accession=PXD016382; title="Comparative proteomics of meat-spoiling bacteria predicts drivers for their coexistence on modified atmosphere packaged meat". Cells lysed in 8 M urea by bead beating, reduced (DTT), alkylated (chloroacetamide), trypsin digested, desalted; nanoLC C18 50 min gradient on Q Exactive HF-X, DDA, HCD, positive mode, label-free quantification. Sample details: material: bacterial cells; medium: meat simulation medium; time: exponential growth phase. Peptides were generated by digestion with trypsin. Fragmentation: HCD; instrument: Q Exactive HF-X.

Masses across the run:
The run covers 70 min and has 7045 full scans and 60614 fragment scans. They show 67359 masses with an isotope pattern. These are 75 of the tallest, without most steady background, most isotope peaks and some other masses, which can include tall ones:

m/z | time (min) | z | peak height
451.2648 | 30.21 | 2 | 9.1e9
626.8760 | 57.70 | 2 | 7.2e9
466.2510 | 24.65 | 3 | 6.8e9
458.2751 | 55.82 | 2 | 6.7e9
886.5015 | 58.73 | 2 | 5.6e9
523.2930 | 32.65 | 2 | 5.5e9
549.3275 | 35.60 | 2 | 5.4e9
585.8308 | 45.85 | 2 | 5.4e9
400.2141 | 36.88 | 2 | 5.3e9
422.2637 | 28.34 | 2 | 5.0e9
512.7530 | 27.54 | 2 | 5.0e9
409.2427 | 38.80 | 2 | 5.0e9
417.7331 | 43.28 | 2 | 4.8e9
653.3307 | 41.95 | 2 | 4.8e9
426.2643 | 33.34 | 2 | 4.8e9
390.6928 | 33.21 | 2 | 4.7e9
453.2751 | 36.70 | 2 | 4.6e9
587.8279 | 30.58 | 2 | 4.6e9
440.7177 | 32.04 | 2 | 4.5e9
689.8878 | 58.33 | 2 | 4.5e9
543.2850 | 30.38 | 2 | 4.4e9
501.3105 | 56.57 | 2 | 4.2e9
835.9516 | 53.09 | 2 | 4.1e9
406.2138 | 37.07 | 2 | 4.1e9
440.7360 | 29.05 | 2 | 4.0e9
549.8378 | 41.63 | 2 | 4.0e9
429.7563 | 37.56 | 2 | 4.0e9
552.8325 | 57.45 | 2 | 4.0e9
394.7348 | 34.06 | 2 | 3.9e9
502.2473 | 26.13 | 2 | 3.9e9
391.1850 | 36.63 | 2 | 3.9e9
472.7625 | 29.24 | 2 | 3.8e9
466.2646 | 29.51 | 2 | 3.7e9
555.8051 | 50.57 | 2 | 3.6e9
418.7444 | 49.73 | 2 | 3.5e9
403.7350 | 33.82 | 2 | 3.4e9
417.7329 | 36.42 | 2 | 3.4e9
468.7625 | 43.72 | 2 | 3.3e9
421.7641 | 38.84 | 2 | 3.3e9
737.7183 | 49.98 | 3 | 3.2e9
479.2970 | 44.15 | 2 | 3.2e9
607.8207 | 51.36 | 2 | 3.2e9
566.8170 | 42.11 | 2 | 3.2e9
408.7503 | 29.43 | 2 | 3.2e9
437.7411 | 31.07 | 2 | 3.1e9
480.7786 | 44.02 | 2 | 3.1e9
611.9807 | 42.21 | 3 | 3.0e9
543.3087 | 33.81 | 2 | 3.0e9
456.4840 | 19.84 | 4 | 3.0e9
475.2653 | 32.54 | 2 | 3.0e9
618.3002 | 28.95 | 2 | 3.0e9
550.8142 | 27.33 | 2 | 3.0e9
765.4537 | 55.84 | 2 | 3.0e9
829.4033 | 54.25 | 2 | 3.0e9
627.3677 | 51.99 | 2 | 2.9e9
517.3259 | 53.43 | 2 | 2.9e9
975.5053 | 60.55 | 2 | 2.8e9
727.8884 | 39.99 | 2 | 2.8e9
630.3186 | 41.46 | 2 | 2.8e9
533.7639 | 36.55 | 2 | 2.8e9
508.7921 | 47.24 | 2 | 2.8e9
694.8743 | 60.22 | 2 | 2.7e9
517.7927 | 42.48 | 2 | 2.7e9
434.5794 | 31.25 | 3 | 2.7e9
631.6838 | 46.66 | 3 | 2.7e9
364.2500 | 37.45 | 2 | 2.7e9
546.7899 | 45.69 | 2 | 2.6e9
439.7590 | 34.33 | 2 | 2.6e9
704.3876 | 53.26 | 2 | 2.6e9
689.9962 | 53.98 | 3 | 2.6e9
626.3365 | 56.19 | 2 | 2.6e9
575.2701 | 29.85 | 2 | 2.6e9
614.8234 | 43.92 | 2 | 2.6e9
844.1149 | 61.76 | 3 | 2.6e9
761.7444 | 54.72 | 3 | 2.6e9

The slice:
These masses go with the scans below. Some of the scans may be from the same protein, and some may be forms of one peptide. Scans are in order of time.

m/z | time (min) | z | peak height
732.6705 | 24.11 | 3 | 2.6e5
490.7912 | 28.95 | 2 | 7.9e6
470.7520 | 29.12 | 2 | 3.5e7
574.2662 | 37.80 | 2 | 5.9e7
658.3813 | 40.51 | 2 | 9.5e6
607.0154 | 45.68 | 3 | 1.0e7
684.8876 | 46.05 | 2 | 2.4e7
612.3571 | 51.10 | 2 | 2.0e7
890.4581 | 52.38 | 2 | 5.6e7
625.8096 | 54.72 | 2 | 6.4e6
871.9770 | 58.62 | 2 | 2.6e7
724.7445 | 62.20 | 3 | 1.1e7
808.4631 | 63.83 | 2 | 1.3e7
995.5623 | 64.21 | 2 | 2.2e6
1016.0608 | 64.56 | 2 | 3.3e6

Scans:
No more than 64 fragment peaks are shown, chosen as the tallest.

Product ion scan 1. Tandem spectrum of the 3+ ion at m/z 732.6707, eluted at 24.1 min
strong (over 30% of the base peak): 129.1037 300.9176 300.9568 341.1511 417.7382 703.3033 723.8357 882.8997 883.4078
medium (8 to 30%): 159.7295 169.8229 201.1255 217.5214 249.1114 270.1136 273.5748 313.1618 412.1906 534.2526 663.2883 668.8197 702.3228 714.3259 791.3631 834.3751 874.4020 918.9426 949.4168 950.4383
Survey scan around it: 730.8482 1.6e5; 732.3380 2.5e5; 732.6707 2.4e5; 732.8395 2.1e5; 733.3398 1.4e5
Candidates: unassigned

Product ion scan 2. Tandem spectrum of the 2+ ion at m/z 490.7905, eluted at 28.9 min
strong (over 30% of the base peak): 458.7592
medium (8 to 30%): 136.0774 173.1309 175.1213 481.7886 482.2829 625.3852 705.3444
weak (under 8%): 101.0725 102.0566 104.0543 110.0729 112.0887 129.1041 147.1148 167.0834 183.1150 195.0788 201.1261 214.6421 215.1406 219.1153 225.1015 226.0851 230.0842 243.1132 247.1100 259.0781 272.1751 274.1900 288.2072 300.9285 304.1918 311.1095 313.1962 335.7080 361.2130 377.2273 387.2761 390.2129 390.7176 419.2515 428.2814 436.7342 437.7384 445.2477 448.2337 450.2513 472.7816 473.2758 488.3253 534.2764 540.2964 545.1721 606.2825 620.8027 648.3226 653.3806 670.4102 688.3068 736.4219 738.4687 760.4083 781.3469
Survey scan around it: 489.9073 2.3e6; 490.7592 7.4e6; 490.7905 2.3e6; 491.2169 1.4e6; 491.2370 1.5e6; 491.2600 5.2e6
Candidates:
1. QNIHTIVR [0.99]
Peak assignments:
- a1+, 101.07
- immonium H, 110.07
- immonium R-NH3, 112.09
- y1+, 175.12
- b2-H2O+, 225.10
- b2-NH3+, 226.09
- b2+, 243.11
- y2+, 274.19
- y5-H2O++, 304.19
- y5++, 313.20
- y3+, 387.28
- prec-H2O++, 481.79
- prec-NH3++, 482.28
- y4+, 488.33
- y5+, 625.39
- y6+, 738.47
Probably co-isolated: EM[+15.9949]GNDMIR, 2+, precursor 491.22. Ions: y2+ 288.21, y3+ 419.25, y4+ 534.28, y5+ 648.32, y6+ 705.34

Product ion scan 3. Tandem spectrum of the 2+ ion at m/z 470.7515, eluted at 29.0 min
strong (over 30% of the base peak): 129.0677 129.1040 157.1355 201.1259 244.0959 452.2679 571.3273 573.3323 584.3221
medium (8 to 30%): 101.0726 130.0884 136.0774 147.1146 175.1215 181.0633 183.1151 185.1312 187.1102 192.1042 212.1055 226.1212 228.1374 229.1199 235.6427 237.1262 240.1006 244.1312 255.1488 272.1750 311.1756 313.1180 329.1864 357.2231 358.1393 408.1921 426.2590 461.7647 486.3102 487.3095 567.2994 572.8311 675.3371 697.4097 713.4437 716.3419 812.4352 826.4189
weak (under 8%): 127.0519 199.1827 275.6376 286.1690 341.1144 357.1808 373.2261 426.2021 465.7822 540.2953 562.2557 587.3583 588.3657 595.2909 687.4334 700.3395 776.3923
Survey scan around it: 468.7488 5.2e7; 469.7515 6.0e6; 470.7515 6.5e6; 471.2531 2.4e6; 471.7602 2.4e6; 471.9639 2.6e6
Candidates:
1. GADLNPTPR [0.99]
Peak assignments:
- a2+, 101.07
- b2+, 129.07
- y1+, 175.12
- y4++, 235.64
- b3+, 244.10
- y2-NH3+, 255.15
- y2+, 272.18
- a4+, 329.19
- b4+, 357.18
- y3+, 373.23
- y4-H2O+, 452.27
- y5-NH3+, 567.30
- y5+, 584.32
- y6+, 697.41
- y7+, 812.44

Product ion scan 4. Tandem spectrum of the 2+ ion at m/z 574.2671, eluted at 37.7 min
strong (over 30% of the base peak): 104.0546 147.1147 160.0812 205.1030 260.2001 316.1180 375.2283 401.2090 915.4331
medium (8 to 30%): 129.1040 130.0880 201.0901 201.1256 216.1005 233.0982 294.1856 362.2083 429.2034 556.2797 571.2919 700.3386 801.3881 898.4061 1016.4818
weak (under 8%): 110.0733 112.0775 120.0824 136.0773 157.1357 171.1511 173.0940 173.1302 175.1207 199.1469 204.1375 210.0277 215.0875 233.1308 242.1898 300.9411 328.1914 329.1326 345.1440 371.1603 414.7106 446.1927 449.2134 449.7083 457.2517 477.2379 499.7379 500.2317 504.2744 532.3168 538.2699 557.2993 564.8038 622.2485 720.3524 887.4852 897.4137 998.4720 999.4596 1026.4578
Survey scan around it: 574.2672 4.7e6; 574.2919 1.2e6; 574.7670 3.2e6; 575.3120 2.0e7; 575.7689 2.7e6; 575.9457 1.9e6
Candidates:
1. MTNTENYFK [0.99]
Peak assignments:
- immonium M, 104.05
- immonium F, 120.08
- y1-H2O+, 129.10
- y1-NH3+, 130.09
- immonium Y, 136.08
- y1+, 147.11
- a2+, 205.10
- b2-H2O+, 215.09
- b2+, 233.10
- y2+, 294.19
- b3-H2O+, 329.13
- int NTE, 345.14
- int TNTE, 446.19
- y7-H2O++, 449.21
- y7-NH3++, 449.71
- y3+, 457.25
- y8-H2O++, 499.74
- y8-NH3++, 500.23
- y4+, 571.29
- y5+, 700.34
- y6+, 801.39
- y7-H2O+, 897.41
- y7-NH3+, 898.41
- y7+, 915.43
- y8-H2O+, 998.47
- y8-NH3+, 999.46
- y8+, 1016.48

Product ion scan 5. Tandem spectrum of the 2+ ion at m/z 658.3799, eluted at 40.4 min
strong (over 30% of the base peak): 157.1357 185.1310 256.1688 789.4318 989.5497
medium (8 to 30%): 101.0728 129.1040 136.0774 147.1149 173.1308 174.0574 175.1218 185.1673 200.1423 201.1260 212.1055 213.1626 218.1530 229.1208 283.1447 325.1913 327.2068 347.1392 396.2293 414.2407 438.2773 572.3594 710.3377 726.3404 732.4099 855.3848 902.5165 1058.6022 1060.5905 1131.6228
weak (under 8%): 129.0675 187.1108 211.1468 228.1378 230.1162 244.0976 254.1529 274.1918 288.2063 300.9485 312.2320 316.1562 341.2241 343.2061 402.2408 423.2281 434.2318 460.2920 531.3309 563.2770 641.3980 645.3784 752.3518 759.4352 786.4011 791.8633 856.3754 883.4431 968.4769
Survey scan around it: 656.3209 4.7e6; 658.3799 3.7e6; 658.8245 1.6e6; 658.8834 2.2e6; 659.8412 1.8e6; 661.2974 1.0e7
Candidates:
1. AIAASIGSNASVVR [0.99]
Peak assignments:
- a2+, 157.14
- int SI-CO, 173.13
- y1+, 175.12
- b2+, 185.13
- int SV, 187.11
- int SI, 201.13
- int AAS-H2O, 212.11
- int AAS, 230.12
- b3+, 256.17
- y2+, 274.19
- b4+, 327.21
- b5-H2O+, 396.23
- b5+, 414.24
- y4+, 460.29
- y5+, 531.33
- y6+, 645.38
- y7+, 732.41
- y8+, 789.43
- y9+, 902.52
- y10+, 989.55
- y11+, 1060.59
- y12+, 1131.62

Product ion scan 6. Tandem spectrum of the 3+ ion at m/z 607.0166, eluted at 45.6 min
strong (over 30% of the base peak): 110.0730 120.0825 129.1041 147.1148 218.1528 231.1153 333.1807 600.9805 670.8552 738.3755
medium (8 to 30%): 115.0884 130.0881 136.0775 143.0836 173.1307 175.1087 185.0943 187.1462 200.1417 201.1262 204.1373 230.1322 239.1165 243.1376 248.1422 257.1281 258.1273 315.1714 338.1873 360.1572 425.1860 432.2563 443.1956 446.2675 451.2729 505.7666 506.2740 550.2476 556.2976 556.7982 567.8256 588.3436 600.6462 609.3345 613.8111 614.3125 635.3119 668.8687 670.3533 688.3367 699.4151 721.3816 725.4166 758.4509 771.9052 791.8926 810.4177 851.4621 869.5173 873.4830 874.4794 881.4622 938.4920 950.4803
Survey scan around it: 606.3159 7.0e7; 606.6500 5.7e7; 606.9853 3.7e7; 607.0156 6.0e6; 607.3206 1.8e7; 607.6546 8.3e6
Candidates:
1. AANLLTTHQGIAAPELAK [0.99]
Peak assignments:
- immonium H, 110.07
- a2+, 115.09
- y1-H2O+, 129.10
- y1-NH3+, 130.09
- b2+, 143.08
- y1+, 147.11
- y2-H2O+, 200.14
- y2-NH3+, 201.13
- y2+, 218.15
- b3-H2O+, 239.12
- b3+, 257.13
- y11++, 567.83
- y13++, 668.87
- y7+, 699.42
- y14++, 725.42
- y9+, 869.52
Probably co-isolated: LSHISTGGGASLEYLEGK, 3+, precursor 606.99. Ions: y2+ 204.14, y3+ 333.18, b3+ 338.19, y4+ 446.27, b4+ 451.27, y5+ 609.33, y6+ 738.38, b9+ 810.42, y7+ 851.46, b10+ 881.46, y8+ 938.49

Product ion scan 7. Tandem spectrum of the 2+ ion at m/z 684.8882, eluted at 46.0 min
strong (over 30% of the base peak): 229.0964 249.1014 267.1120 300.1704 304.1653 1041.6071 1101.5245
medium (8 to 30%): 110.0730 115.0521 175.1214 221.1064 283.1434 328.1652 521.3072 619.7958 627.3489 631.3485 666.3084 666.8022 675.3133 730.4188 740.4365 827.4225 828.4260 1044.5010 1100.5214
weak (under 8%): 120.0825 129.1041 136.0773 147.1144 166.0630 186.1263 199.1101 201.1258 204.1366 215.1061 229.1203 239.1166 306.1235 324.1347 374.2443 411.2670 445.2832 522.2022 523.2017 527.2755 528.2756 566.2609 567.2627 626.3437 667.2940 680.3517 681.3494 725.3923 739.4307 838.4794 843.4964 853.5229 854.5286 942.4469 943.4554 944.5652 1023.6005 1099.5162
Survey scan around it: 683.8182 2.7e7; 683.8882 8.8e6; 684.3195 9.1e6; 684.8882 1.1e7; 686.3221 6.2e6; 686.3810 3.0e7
Candidates:
1. GGNVPTIVGEAGIGK [0.99]
Peak assignments:
- b2+, 115.05
- y1-H2O+, 129.10
- y1+, 147.11
- y2-H2O+, 186.13
- y2+, 204.14
- b3+, 229.10
- a4+, 300.17
- b4+, 328.17
- y4+, 374.24
- int VPTI, 411.27
- y5+, 445.28
- y11++, 521.31
- y7+, 631.35
- y8+, 730.42
- y9+, 843.50
- y11-H2O+, 1023.60
- y11+, 1041.61

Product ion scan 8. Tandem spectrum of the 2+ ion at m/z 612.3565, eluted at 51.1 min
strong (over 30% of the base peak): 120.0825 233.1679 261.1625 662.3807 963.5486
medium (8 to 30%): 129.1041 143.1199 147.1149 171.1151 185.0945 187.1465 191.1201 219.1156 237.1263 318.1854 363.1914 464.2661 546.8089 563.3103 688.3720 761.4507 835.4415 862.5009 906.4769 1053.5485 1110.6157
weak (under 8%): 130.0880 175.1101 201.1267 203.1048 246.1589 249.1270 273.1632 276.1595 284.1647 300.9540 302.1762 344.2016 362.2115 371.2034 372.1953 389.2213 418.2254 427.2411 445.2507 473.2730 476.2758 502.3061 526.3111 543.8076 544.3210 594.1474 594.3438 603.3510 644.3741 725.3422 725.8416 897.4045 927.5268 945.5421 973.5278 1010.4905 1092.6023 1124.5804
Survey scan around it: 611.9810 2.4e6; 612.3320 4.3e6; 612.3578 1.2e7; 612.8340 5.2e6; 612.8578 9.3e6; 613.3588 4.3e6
Candidates:
1. LFTTVVSLSEK [0.99]
Peak assignments:
- immonium F, 120.08
- y1-H2O+, 129.10
- y1-NH3+, 130.09
- y1+, 147.11
- int TT-CO, 175.11
- int TT-H2O, 185.09
- int TV, 201.13
- int TT, 203.10
- a2+, 233.17
- int FT, 249.13
- b2+, 261.16
- y2+, 276.16
- int TTV-H2O, 284.16
- int TTV, 302.18
- b3-H2O+, 344.20
- b3+, 362.21
- y3+, 363.19
- b4-H2O+, 445.25
- y9-H2O++, 473.27
- y4+, 476.28
- b5-H2O+, 544.32
- y10-H2O++, 546.81
- y5+, 563.31
- prec-H2O++, 603.35
- y6-H2O+, 644.37
- y6+, 662.38
- y7+, 761.45
- y8+, 862.50
- y9-H2O+, 945.54
- y9+, 963.55
- y10-H2O+, 1092.60
- y10+, 1110.62

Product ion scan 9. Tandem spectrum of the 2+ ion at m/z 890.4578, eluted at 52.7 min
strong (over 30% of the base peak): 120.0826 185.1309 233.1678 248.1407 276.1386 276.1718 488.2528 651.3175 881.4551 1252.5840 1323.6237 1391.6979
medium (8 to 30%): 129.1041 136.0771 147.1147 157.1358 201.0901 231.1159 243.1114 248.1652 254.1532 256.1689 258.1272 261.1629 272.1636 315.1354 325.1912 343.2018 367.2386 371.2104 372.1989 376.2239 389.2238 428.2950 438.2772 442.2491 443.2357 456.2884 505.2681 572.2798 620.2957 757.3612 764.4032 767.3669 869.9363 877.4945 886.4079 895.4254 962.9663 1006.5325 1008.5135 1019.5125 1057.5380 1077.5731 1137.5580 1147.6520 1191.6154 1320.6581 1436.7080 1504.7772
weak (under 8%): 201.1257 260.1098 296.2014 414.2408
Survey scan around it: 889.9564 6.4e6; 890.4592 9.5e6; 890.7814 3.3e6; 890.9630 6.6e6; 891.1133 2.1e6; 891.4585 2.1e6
Candidates:
1. QFIAENAELLYPDTR [0.99]
Peak assignments:
- immonium F, 120.08
- immonium Y, 136.08
- int IA-CO, 157.14
- int IA, 185.13
- int AE, 201.09
- int FI-CO, 233.17
- a2+, 248.14
- b2-H2O+, 258.13
- int FI, 261.16
- b2+, 276.14
- y2+, 276.17
- int AEN, 315.14
- b3-H2O+, 371.21
- b3-NH3+, 372.20
- b3+, 389.22
- b4-H2O+, 442.25
- b4-NH3+, 443.24
- y4+, 488.25
- b5-NH3+, 572.28
- y5+, 651.32
- b7-NH3+, 757.36
- y6+, 764.40
- y7+, 877.49
- prec-H2O++, 881.46
- b8-NH3+, 886.41
- y8+, 1006.53
- y9+, 1077.57
- y10+, 1191.62
- y11+, 1320.66
- y12+, 1391.70
- y13+, 1504.78

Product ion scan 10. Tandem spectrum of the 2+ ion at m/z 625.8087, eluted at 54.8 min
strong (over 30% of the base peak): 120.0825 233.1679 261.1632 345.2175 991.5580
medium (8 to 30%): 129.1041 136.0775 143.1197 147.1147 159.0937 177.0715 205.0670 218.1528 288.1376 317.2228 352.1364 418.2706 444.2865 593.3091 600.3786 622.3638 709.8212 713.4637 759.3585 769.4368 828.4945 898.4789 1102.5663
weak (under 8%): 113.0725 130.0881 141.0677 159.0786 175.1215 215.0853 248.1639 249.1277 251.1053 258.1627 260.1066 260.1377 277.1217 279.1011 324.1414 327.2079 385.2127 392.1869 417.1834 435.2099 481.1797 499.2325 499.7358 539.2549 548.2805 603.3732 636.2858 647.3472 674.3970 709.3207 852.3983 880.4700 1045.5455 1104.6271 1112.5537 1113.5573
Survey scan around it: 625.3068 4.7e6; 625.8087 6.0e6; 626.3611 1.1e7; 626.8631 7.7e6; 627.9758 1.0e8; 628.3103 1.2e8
Candidates: unidentified

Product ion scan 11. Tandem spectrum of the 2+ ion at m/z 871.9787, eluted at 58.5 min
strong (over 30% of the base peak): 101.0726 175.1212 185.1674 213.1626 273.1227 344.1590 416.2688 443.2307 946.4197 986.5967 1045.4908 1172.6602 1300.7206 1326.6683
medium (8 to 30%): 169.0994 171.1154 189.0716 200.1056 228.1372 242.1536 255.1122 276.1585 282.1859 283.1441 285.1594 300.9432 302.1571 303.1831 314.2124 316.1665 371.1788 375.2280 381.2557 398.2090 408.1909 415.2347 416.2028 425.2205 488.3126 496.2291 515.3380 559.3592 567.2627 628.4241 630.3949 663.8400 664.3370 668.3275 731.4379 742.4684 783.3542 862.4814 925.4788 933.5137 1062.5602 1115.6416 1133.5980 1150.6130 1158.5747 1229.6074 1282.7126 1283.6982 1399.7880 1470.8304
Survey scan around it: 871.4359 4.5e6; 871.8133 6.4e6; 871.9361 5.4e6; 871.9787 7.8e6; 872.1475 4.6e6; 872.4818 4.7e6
Candidates:
1. GSQAVQGELMNLVLQR [0.99]
Peak assignments:
- immonium Q, 101.07
- int AV, 171.12
- y1+, 175.12
- int LV-CO, 185.17
- int QA, 200.11
- int LV, 213.16
- int VQ, 228.14
- int LQ, 242.15
- b3-H2O+, 255.11
- b3+, 273.12
- int VQG, 285.16
- y2+, 303.18
- a4+, 316.17
- b4+, 344.16
- a5+, 415.23
- y3+, 416.27
- b5-H2O+, 425.22
- b5+, 443.23
- y4+, 515.34
- y5+, 628.42
- y6+, 742.47
- y8+, 986.60
- y9+, 1115.64
- y10+, 1172.66
- y11-H2O+, 1282.71
- y11-NH3+, 1283.70
- y11+, 1300.72
- y12+, 1399.79
- y13+, 1470.83
Probably co-isolated: MGLNPALVYDMYAQR, 2+, precursor 871.44. Ions: b2+ 189.07, b3+ 302.16, b4+ 416.20, y5+ 668.33, y6+ 783.35, y7+ 946.42, y8+ 1045.49, y9+ 1158.57, y10+ 1229.61, y11+ 1326.67

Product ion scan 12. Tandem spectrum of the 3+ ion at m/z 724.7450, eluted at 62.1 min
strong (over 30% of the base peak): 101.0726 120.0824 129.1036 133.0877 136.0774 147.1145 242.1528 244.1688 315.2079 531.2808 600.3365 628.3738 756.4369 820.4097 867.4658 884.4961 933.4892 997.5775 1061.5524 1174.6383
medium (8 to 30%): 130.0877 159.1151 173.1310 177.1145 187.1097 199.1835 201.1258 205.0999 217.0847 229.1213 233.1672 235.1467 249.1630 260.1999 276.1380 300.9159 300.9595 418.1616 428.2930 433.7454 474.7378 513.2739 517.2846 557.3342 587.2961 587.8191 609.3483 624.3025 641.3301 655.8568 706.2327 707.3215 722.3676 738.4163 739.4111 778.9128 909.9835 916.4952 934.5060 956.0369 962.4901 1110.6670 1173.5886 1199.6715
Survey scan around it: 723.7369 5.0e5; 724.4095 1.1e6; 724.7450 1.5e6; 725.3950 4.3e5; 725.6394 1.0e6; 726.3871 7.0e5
Candidates:
1. FGYTHTLIQIIQQAELAPK picked at isotope +1 [0.99]
Peak assignments:
- immonium Q, 101.07
- immonium F, 120.08
- y1-H2O+, 129.10
- y1-NH3+, 130.09
- immonium Y, 136.08
- y1+, 147.11
- b2+, 205.10
- int IQ, 242.15
- y2+, 244.17
- y3+, 315.21
- y4+, 428.29
- y8-H2O++, 433.75
- b9++, 531.28
- y5+, 557.33
- b10++, 587.82
- y6+, 628.37
- b6+, 707.32
- y7-H2O+, 738.42
- y7-NH3+, 739.41
- y7+, 756.44
- b7+, 820.41
- y8-NH3+, 867.47
- y8+, 884.50
- b8+, 933.49
- y9+, 997.58
- b9+, 1061.55
- y10+, 1110.67
- b10+, 1174.64

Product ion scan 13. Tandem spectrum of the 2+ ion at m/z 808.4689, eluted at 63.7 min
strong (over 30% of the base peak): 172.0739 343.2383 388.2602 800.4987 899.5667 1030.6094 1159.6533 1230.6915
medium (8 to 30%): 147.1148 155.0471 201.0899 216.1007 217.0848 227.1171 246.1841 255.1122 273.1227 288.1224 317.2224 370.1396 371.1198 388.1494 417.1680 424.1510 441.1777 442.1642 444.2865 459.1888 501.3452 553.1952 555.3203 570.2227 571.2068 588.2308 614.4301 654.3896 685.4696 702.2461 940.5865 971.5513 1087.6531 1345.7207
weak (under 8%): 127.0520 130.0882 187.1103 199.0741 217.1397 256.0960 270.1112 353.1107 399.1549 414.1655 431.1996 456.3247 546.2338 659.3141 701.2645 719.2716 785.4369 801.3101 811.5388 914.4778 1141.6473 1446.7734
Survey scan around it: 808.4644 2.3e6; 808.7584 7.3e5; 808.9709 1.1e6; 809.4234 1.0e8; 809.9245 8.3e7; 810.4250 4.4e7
Candidates:
1. VSDNLFELELLPVK [0.90]
Peak assignments:
- y1-NH3+, 130.09
- y1+, 147.11
- b2+, 187.11
- y2+, 246.18
- y3+, 343.24
- b4-NH3+, 399.15
- y4+, 456.32
- b6-NH3+, 659.31
- y7+, 811.54
- y8+, 940.59
- y9+, 1087.65
Probably co-isolated: GNTDAEMVDALIAAVK, 2+, precursor 809.42. Ions: b2+ 172.07, b3+ 273.12, y3+ 317.22, b4+ 388.15, y4+ 388.26, b5+ 459.19, y5+ 501.35, b6+ 588.23, y6+ 614.43, y7+ 685.47, b7+ 719.27, y8+ 800.50, y9+ 899.57, y10+ 1030.61, y11+ 1159.65, y12+ 1230.69, y13+ 1345.72, y14+ 1446.77

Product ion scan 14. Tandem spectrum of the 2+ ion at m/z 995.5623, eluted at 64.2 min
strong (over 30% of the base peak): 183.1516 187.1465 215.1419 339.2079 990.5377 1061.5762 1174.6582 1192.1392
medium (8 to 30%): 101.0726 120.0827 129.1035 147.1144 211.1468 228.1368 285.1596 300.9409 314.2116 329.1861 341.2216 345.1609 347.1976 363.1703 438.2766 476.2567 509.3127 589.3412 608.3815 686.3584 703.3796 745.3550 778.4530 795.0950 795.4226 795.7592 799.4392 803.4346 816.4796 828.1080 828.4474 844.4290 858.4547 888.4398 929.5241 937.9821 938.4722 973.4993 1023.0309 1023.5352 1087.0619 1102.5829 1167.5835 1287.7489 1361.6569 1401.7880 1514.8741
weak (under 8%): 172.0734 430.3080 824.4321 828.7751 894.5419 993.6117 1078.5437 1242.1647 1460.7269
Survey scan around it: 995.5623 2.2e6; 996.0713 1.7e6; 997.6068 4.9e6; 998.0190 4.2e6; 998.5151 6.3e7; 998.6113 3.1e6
Candidates:
1. FSQLLNLLAPDGQYALVK [0.90]
Peak assignments:
- immonium Q, 101.07
- immonium F, 120.08
- y1-H2O+, 129.10
- y1+, 147.11
- int SQL, 329.19
- int LLN, 341.22
- b3-H2O+, 345.16
- b3+, 363.17
- y4+, 430.31
- b4+, 476.26
- b5+, 589.34
- b6-NH3+, 686.36
- b6+, 703.38
- y7+, 778.45
- b7-NH3+, 799.44
- y9+, 990.54
- y10+, 1061.58
- y11+, 1174.66
- y12+, 1287.75
- y13+, 1401.79
- y14+, 1514.87

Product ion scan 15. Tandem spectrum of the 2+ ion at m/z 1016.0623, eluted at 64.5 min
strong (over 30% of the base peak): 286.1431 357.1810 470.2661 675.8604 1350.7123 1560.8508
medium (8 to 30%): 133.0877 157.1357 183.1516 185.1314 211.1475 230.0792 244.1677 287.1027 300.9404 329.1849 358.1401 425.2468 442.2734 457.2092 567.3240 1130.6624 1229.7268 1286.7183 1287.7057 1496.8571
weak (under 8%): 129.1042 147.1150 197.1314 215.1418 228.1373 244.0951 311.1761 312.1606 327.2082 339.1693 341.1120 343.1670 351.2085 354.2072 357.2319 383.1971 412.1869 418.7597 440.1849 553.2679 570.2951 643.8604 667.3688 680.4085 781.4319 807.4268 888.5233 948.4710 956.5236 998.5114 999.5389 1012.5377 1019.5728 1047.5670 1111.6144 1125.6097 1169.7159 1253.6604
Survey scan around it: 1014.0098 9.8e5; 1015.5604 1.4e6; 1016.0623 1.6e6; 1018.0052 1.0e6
Candidates:
1. GDLAIPIPPLTESAFLM[+15.9949]TK picked at isotope +1 [0.90]
Peak assignments:
- y1-H2O+, 129.10
- y1+, 147.12
- int LA-CO, 157.14
- int IP-CO, 183.15
- int LA, 185.13
- int LT-H2O, 197.13
- int IP, 211.15
- int LT, 215.14
- b3+, 286.14
- a4+, 329.18
- b4-H2O+, 339.17
- b4+, 357.18
- a5+, 442.27
- b5+, 470.27
- b6+, 567.32
- y10-NH3++, 570.30
- y12-CH4SO++, 643.86
- y12++, 675.86
- b7+, 680.41
- y11+, 1253.66
- b13-H2O+, 1286.72
- y12+, 1350.71
- y14-CH4SO+, 1496.86
- y14+, 1560.85

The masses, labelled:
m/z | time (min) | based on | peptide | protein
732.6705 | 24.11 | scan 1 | no label | -
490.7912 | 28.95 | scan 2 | QNIHTIVR | ATP-binding protein (A0A9Q3XUI2)
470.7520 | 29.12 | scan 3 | GADLNPTPR | ATP-binding protein (A0A9Q3XUI2)
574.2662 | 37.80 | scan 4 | MTNTENYFK | rimM
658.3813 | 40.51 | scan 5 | AIAASIGSNASVVR | Rrf2 family transcriptional regulator (A0A9Q3XSU1)
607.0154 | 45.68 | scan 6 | AANLLTTHQGIAAPELAK | Rrf2 family transcriptional regulator (A0A9Q3XSU1)
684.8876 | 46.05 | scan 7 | GGNVPTIVGEAGIGK | ATP-binding protein (A0A9Q3XUI2)
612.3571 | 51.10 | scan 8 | LFTTVVSLSEK | ATP-binding protein (A0A9Q3XUI2)
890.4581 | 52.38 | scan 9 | QFIAENAELLYPDTR | ATP-binding protein (A0A9Q3XUI2)
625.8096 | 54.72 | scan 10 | no label | -
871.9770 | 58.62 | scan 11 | GSQAVQGELMNLVLQR | ATP-binding protein (A0A9Q3XUI2)
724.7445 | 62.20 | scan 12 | FGYTHTLIQIIQQAELAPK picked at isotope +1 | ATP-binding protein (A0A9Q3XUI2)
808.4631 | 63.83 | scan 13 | VSDNLFELELLPVK | ATP-binding protein (A0A9Q3XUI2)
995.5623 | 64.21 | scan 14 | FSQLLNLLAPDGQYALVK | ATP-binding protein (A0A9Q3XUI2)
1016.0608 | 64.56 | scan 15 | GDLAIPIPPLTESAFLM[+15.9949]TK picked at isotope +1 | ATP-binding protein (A0A9Q3XUI2)

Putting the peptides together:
- Scans 2, 3, 7, 8, 9, 11, 12, 13, 14 and 15: 10 peptides of ATP-binding protein (C122C_0847, A0A9Q3XUI2). These scans cover residues 18-32, 47-76, 86-104, 117-132, 200-231, 236-249 and 335-352 of its 384 residues.
- Scans 5 and 6: 2 peptides of Rrf2 family transcriptional regulator (KIJ12_04550, A0A9Q3XSU1). These scans cover residues 29-42 and 50-67 of its 137 residues.